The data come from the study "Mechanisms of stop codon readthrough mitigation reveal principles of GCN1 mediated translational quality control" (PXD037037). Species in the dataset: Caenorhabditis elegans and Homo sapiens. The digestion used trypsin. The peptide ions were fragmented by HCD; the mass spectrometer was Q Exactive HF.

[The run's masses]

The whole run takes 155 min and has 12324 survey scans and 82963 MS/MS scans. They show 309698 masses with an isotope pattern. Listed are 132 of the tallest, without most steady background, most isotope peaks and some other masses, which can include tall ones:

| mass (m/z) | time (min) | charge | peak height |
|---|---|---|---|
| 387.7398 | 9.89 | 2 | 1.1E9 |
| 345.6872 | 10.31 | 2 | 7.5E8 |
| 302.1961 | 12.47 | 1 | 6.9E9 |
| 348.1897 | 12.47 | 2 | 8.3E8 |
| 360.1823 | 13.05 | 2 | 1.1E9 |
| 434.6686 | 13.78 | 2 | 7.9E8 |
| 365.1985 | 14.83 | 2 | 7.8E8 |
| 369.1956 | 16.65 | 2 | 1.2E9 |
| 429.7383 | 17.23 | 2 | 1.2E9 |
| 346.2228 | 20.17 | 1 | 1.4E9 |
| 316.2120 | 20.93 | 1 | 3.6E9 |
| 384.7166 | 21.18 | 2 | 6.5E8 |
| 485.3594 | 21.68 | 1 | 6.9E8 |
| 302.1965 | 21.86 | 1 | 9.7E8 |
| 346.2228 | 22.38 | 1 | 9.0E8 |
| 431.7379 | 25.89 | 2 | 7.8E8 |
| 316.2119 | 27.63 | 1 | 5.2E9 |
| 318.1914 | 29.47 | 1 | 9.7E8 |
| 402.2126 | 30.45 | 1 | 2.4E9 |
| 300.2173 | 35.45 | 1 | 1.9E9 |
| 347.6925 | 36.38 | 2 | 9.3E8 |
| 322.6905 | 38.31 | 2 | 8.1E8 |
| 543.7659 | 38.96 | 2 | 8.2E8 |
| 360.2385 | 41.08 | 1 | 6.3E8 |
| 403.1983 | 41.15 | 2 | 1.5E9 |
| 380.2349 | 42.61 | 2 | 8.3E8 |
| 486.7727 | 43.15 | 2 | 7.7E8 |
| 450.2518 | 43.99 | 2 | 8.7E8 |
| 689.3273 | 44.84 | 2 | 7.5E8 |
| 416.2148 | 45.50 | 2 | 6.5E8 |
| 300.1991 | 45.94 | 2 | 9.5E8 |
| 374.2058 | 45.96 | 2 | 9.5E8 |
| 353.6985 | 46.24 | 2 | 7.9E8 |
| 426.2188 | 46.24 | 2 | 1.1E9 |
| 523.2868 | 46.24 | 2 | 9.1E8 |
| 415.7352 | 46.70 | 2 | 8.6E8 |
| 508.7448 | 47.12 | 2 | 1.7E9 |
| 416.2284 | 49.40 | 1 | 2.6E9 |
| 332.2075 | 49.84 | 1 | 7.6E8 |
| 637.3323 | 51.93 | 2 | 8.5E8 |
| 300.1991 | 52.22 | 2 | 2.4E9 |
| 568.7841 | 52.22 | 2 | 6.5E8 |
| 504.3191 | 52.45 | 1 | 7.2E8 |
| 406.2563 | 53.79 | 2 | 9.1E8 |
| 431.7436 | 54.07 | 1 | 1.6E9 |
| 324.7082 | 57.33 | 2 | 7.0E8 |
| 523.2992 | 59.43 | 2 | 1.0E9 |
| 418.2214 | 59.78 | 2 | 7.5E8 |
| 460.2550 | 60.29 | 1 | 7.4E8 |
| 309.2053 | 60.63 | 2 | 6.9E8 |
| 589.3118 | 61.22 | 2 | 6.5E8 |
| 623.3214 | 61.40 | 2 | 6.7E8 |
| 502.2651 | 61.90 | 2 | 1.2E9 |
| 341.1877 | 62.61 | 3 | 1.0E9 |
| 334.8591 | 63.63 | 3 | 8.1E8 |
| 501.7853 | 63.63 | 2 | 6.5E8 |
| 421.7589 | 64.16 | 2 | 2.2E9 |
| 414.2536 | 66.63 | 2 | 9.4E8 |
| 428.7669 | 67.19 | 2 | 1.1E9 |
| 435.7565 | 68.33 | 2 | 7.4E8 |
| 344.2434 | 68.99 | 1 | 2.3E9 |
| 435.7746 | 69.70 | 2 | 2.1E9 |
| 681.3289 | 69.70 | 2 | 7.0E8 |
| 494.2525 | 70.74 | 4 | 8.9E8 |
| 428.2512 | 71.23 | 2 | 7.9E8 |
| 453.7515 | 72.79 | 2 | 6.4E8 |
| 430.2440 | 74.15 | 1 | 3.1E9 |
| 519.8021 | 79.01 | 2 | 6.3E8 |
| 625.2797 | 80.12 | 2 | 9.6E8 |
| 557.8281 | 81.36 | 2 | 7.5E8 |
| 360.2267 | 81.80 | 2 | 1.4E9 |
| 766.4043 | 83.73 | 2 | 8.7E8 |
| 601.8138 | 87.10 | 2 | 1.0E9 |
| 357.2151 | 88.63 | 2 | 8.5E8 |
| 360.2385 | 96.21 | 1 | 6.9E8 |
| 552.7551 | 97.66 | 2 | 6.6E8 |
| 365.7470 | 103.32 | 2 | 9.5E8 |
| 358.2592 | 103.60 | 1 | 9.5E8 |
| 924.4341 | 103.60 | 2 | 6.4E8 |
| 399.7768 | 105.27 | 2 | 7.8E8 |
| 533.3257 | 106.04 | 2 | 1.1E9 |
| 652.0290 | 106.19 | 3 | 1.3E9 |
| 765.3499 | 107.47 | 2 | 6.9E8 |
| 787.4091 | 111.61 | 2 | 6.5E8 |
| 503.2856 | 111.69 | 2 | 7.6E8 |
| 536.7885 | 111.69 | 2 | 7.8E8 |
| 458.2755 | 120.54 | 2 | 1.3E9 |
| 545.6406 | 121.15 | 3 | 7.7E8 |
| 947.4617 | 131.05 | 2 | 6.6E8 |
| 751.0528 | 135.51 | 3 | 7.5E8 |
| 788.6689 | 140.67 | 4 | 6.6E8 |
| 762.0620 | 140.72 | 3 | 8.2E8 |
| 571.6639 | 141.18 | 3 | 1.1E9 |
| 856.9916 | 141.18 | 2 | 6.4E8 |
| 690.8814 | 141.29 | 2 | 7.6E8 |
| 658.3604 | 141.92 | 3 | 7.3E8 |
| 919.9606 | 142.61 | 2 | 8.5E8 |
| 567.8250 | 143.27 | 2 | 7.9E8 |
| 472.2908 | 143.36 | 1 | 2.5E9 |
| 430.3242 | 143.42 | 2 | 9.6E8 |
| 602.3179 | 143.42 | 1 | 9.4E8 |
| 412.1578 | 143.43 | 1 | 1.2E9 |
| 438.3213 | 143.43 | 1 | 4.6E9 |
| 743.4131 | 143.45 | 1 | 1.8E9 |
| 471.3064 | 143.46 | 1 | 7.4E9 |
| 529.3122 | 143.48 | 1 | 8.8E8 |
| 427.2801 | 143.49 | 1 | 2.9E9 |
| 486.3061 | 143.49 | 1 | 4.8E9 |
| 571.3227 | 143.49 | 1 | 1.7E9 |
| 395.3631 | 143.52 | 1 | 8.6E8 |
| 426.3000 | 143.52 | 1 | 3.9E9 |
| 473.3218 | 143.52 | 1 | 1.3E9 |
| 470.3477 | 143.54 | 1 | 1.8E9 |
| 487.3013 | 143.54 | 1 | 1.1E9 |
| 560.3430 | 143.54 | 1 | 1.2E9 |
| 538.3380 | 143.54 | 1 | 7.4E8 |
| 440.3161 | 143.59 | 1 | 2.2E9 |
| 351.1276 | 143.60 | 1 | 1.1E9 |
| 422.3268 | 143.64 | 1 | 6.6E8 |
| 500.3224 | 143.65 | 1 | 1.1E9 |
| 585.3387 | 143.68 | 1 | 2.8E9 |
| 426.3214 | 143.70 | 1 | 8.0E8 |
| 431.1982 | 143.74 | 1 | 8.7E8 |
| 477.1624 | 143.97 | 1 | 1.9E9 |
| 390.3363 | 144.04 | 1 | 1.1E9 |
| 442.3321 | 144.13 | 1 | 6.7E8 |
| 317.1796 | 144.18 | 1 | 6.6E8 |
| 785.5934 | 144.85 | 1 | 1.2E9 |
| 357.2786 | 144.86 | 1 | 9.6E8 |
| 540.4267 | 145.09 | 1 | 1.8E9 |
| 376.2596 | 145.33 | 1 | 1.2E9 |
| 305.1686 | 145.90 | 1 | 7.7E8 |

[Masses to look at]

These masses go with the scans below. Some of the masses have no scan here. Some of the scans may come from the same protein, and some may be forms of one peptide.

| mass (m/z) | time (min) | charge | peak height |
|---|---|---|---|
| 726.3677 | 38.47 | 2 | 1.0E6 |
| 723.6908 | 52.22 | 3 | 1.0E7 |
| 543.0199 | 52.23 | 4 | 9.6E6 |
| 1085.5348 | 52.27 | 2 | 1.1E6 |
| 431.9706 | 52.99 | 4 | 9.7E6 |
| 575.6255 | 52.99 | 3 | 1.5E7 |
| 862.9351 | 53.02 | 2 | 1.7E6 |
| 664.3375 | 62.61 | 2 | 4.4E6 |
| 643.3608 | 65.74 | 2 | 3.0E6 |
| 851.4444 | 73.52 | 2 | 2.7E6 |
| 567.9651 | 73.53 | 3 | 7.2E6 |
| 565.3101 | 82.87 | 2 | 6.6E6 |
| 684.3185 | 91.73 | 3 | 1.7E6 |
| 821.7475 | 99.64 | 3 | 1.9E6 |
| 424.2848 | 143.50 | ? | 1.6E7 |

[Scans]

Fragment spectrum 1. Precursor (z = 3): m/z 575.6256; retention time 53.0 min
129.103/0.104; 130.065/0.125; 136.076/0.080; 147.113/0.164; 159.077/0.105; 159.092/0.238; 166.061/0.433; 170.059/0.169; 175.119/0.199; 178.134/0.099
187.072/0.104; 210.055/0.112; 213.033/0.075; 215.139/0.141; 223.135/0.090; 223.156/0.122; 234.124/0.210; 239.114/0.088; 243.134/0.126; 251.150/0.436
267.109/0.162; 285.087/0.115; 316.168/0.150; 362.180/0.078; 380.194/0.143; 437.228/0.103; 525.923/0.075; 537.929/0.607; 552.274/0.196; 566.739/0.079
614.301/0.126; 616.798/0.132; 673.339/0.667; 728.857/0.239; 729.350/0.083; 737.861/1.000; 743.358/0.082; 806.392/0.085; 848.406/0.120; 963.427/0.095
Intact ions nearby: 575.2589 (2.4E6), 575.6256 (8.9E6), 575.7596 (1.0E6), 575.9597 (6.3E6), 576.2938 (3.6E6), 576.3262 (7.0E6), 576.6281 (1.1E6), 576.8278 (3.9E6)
Annotated peaks:
159.077,internal EG-CO
175.119,y1+
187.072,internal EG
215.139,internal EL-CO
223.135,y3++
223.156,a2+
239.114,internal HE-CO
243.134,internal EL
251.150,b2+
267.109,internal HE
316.168,y5++
362.180,b3-H2O+
380.194,b3+
437.228,y7++
537.929,y13+++
552.274,y9++
614.301,y5-NH3+
616.798,y10++
673.339,y11++
728.857,y12-H2O++
729.350,y12-NH3++
737.861,y12++
806.392,y13++
Best candidate: IHELETELEGENRR [99%]
Protein: MYOsin heavy chain structural genes (myo-5, Q21000)

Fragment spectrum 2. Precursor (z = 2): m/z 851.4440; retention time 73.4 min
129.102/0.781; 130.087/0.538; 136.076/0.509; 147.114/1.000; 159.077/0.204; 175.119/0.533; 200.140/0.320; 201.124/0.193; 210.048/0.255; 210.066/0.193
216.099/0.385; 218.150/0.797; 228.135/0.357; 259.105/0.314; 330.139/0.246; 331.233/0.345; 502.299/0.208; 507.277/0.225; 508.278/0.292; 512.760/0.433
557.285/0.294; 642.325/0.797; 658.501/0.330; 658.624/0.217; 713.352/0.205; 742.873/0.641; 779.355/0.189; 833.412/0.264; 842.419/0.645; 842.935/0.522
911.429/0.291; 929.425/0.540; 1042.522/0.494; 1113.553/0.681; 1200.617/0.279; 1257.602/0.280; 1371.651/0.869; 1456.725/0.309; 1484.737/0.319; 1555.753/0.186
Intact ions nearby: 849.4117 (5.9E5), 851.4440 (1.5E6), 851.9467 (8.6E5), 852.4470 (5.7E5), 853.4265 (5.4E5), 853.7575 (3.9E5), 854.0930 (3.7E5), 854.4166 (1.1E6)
Annotated peaks:
129.102,y1-H2O+
130.087,y1-NH3+
147.114,y1+
159.077,internal AS
200.140,y2-H2O+
201.124,y2-NH3+
216.099,internal ASG
218.150,y2+
228.135,internal NL
259.105,internal SGN
330.139,internal ASGN
331.233,y3+
502.299,y5+
512.760,b9-H2O++
557.285,b10++
642.325,b5+
713.352,b6+
742.873,b14++
842.935,parent-NH3++
911.429,b8-H2O+
929.425,b8+
1042.522,b9+
1113.553,b10+
1257.602,b12+
1371.651,b13+
1484.737,b14+
1555.753,b15+
Best candidate: RQIEDAESLASGNLAK [99%]
Protein: MYOsin heavy chain structural genes (myo-5, Q21000)

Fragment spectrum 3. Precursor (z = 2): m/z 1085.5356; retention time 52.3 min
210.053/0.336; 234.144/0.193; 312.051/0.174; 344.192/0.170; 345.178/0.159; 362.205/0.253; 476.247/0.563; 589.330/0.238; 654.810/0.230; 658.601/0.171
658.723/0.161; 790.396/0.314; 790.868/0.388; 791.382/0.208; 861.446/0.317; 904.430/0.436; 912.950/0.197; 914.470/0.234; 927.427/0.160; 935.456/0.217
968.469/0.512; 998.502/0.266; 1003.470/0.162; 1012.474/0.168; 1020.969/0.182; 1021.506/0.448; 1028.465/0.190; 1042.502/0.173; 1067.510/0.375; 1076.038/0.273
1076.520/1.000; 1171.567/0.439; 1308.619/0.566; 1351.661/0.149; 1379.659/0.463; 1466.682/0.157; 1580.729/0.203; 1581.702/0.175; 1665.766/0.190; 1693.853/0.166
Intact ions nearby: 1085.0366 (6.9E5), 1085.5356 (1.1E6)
Annotated peaks:
234.144,y2+
344.192,y3-H2O+
345.178,y3-NH3+
362.205,y3+
476.247,y4+
589.330,y5+
654.810,b11++
790.396,y7+
790.868,b14++
861.446,y8+
904.430,b16++
914.470,b8+
935.456,y16++
968.469,b17++
998.502,y9+
1003.470,b18-NH3++
1042.502,b9+
1076.038,parent-H2O++
1076.520,parent-NH3++
1171.567,b10+
1308.619,b11+
1351.661,a12+
1379.659,b12+
1466.682,b13+
1580.729,b14+
Best candidate: LADELRSEQEHASNLNQSK as its M+1 isotope [99%]
Protein: MYOsin heavy chain structural genes (myo-5, Q21000)

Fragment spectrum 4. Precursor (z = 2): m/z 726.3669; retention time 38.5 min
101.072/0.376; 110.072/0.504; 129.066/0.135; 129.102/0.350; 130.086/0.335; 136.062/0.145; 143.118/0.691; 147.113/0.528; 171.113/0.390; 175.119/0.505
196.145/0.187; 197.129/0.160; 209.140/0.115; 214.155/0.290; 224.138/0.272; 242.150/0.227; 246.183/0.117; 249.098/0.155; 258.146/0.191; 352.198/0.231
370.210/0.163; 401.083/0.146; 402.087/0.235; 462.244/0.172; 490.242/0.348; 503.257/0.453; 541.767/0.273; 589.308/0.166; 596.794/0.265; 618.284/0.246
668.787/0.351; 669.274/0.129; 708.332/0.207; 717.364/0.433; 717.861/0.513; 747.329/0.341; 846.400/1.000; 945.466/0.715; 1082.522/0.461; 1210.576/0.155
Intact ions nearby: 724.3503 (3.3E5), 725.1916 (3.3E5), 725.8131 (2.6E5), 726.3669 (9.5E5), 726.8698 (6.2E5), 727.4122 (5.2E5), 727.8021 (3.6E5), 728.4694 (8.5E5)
Annotated peaks:
101.072,a1+
110.072,immonium H
175.119,y1+
214.155,a2+
224.138,b2-H2O+
242.150,b2+
352.198,b3-H2O+
370.210,b3+
490.242,b4-NH3+
503.257,y4+
541.767,y9++
589.308,b5-NH3+
596.794,y10-H2O++
618.284,y5+
717.364,parent-H2O++
717.861,parent-NH3++
747.329,y6+
846.400,y7+
945.466,y8+
1082.522,y9+
1210.576,y10+
Best candidate: QLQHVVEDAQER [99%]
Protein: MYOsin heavy chain structural genes (myo-5, Q21000)

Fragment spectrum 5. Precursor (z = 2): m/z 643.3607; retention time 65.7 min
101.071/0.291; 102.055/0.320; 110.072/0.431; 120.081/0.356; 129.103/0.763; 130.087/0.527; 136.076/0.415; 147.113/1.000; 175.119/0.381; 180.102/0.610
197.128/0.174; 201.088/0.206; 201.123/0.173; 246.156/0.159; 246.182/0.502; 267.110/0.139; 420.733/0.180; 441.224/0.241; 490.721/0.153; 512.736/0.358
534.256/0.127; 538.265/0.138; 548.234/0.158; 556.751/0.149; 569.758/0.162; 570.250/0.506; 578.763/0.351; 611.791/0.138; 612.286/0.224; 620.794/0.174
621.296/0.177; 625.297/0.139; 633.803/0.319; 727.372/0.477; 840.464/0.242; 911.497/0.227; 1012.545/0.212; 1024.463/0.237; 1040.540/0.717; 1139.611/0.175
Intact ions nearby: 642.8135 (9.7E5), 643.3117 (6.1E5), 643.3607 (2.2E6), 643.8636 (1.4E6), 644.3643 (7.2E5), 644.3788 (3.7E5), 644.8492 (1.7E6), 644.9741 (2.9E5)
Annotated peaks:
101.071,immonium Q
102.055,immonium E
129.103,y1-H2O+
130.087,y1-NH3+
147.113,y1+
246.182,y2+
420.733,b7++
727.372,b6+
840.464,b7+
911.497,b8+
1012.545,a9+
1040.540,b9+
1139.611,b10+
Best candidate: RQAELELAEVK [99%]
Protein: MYOsin heavy chain structural genes (myo-5, Q21000)

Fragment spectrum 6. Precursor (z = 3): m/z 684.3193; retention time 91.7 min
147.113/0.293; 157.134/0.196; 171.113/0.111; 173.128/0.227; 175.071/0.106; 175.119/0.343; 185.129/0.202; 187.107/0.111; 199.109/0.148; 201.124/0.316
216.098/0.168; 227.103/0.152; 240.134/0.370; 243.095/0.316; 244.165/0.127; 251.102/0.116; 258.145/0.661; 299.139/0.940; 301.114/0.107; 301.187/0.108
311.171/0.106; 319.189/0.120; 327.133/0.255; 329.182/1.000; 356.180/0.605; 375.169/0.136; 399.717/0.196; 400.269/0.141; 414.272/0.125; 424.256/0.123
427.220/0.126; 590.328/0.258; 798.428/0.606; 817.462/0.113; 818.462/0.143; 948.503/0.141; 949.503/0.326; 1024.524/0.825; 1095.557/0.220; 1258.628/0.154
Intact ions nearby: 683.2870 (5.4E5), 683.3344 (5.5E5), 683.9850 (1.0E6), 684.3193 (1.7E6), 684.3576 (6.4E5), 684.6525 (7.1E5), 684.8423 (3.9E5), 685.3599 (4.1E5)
Annotated peaks:
147.113,y1+
244.165,y2+
299.139,a2+
327.133,b2+
399.717,y6++
400.269,y3+
798.428,y6+
1024.524,y8+
1095.557,y9+
1258.628,y10+
Best candidate: YYYSSQYAPEPWDRPK as its M+1 isotope [99%]
Protein: US6 (CELE_F46C8.3, Q9GYP5)

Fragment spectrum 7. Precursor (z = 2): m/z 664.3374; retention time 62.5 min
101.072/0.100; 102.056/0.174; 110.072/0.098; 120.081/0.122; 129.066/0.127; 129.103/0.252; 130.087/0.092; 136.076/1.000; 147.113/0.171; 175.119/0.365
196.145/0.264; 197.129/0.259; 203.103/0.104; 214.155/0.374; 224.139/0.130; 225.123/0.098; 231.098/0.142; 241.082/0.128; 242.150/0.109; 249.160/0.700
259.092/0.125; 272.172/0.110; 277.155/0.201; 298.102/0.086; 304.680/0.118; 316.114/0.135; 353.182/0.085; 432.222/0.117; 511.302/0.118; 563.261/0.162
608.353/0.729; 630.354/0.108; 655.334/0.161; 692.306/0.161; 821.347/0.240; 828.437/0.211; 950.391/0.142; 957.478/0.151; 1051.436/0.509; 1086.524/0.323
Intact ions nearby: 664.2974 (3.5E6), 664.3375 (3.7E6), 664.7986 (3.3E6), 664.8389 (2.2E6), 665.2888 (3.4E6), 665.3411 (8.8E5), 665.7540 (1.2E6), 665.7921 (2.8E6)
Annotated peaks:
101.072,a1+
102.056,immonium E
136.076,immonium Y
175.119,y1+
214.155,a2+
224.139,b2-H2O+
225.123,b2-NH3+
231.098,internal EE-CO
241.082,internal EE-H2O
242.150,b2+
259.092,internal EE
272.172,y2+
298.102,internal EEG-H2O
304.680,y6++
316.114,internal EEG
353.182,b3-H2O+
511.302,y5+
608.353,y6+
655.334,parent-H2O++
828.437,y8+
957.478,y9+
1086.524,y10+
Best candidate: QIEEGYPPAAPR [99%]
Protein: US6 (CELE_F46C8.3, Q9GYP5)

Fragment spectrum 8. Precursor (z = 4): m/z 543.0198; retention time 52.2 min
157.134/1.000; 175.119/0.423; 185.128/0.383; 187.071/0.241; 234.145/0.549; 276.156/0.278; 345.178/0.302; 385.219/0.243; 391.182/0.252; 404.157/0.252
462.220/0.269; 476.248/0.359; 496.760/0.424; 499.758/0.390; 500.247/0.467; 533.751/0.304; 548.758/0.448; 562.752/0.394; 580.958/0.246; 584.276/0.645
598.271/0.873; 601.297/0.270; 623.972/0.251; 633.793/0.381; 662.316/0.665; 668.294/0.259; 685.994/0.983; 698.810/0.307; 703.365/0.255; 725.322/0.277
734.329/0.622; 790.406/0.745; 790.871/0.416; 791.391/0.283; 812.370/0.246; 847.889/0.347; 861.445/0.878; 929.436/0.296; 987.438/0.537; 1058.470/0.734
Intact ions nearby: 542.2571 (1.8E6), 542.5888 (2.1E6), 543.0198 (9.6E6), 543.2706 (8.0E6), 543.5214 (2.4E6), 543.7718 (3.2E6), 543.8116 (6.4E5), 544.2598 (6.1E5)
Annotated peaks:
157.134,a2+
185.128,b2+
187.071,internal AD
234.145,y2+
345.178,y3-NH3+
462.220,y12+++
476.248,y4+
499.758,y9++
580.958,y15+++
623.972,y16+++
662.316,y17+++
685.994,y18+++
790.406,y7+
790.871,b14++
861.445,y8+
Best candidate: LADELRSEQEHASNLNQSK [99%]
Protein: MYOsin heavy chain structural genes (myo-5, Q21000)

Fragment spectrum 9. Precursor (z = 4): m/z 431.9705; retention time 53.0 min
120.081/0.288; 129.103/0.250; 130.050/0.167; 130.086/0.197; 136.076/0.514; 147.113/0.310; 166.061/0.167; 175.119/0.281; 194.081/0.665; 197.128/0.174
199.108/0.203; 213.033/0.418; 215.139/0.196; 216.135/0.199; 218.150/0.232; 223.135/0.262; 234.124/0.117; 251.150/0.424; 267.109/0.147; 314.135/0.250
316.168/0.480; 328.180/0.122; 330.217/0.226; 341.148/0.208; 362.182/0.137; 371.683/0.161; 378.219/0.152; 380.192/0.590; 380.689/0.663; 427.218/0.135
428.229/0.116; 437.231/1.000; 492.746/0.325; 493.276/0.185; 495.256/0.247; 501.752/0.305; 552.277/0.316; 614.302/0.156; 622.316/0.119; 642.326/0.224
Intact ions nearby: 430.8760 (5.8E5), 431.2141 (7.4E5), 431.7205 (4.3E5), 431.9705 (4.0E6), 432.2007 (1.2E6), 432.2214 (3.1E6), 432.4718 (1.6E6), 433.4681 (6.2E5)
Same neutral mass as scan 1, at another charge and at about the same time. The peaks in common include that scan's b2+, b3+, y1+, y3++, y5++, y7++ and y9++.
Annotated peaks:
175.119,y1+
223.135,y3++
251.150,b2+
267.109,internal HE
316.168,y5++
371.683,y6-H2O++
380.192,b3+
380.689,y6++
437.231,y7++
492.746,y8-H2O++
493.276,b4+
501.752,y8++
552.277,y9++
614.302,y5-NH3+
622.316,b5+
Best candidate: IHELETELEGENRR [99%]
Protein: MYOsin heavy chain structural genes (myo-5, Q21000)

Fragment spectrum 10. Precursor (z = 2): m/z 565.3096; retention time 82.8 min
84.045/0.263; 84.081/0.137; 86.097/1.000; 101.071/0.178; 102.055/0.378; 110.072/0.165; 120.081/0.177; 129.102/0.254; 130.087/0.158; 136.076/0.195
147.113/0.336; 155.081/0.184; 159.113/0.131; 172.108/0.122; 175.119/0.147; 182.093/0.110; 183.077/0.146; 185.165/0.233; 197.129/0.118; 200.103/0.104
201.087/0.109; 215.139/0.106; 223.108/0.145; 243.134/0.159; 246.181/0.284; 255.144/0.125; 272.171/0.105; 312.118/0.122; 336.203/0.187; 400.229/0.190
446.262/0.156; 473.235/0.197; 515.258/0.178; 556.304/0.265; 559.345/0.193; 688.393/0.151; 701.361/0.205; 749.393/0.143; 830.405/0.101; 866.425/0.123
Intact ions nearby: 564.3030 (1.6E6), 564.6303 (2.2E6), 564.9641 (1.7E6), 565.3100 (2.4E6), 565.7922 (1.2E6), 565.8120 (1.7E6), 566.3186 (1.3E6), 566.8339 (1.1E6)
Annotated peaks:
84.045,immonium E-H2O
84.081,immonium K-NH3
86.097,immonium L/I
101.071,a1+
102.055,immonium E
129.102,y1-H2O+
130.087,y1-NH3+
147.113,y1+
172.108,a2+
182.093,b2-H2O+
183.077,b2-NH3+
200.103,b2+
201.087,internal AE
215.139,internal EL-CO
243.134,internal EL
246.181,y2+
312.118,b3-NH3+
446.262,y4+
556.304,parent-H2O++
559.345,y5+
688.393,y6+
866.425,b8-H2O+
Best candidate: QAELELAEVK [99%]
Protein: MYOsin heavy chain structural genes (myo-5, Q21000)

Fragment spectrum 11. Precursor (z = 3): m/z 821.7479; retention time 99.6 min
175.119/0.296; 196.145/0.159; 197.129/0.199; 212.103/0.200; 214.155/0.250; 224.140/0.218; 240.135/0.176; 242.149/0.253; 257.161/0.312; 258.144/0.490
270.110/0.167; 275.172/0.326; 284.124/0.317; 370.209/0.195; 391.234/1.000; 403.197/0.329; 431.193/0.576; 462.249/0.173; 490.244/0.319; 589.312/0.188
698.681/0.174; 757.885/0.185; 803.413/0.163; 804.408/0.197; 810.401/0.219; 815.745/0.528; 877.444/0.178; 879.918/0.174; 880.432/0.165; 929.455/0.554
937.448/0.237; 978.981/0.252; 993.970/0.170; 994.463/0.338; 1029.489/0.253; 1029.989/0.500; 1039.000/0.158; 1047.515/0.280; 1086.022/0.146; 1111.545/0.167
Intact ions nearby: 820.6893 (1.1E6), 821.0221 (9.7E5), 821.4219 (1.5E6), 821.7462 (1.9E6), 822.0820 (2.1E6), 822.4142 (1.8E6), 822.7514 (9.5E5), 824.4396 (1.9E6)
Compared with scan 4, the neutral mass is about 1011.50 Da heavier. Recurring here: that scan's b2+ and b3+. Shifted by that mass, divided by the ion's charge: that scan's y9++ to 1047.515 (y19++ here).
Annotated peaks:
214.155,a2+
224.140,b2-H2O+
242.149,b2+
257.161,y2-H2O+
258.144,y2-NH3+
275.172,y2+
370.209,b3+
490.244,b4-NH3+
589.312,b5-NH3+
698.681,y19+++
757.885,y14++
810.401,b14++
815.745,parent-H2O+++
879.918,y16++
929.455,y17++
937.448,b17-NH3++
978.981,y18++
993.970,b18-H2O++
994.463,b18-NH3++
1029.489,b19-H2O++
1029.989,b19-NH3++
1039.000,y19-NH3++
1047.515,y19++
1086.022,b20-H2O++
1111.545,y20++
Best candidate: QLQHVVEDAQERADAAENALQK [90%]
Protein: MYOsin heavy chain structural genes (myo-5, Q21000)

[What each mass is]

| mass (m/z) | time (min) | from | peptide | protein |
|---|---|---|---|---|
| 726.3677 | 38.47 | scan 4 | QLQHVVEDAQER | myo-5 |
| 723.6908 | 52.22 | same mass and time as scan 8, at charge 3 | LADELRSEQEHASNLNQSK | myo-5 |
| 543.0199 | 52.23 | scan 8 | LADELRSEQEHASNLNQSK | myo-5 |
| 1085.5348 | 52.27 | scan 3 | LADELRSEQEHASNLNQSK as its M+1 isotope | myo-5 |
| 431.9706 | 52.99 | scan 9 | IHELETELEGENRR | myo-5 |
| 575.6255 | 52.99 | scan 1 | IHELETELEGENRR | myo-5 |
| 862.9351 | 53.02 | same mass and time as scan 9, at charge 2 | IHELETELEGENRR | myo-5 |
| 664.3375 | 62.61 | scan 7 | QIEEGYPPAAPR | US6 (Q9GYP5) |
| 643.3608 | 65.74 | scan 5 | RQAELELAEVK | myo-5 |
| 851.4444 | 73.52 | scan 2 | RQIEDAESLASGNLAK | myo-5 |
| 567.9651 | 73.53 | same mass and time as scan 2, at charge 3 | RQIEDAESLASGNLAK | myo-5 |
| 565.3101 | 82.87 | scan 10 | QAELELAEVK | myo-5 |
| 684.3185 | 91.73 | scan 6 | YYYSSQYAPEPWDRPK as its M+1 isotope | US6 (Q9GYP5) |
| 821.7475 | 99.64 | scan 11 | QLQHVVEDAQERADAAENALQK | myo-5 |
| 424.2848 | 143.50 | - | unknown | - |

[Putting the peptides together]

- Scans 1, 2, 3, 4, 5, 8, 9, 10 and 11: 7 peptides of MYOsin heavy chain structural genes (myo-5, Q21000). These scans cover residues 1710-1720, 1775-1793, 1829-1842, 1890-1905 and 1908-1929 of its 1974 residues.
- Scans 6 and 7: 2 peptides of US6 (CELE_F46C8.3, Q9GYP5). These scans cover residues 89-116 of its 201 residues.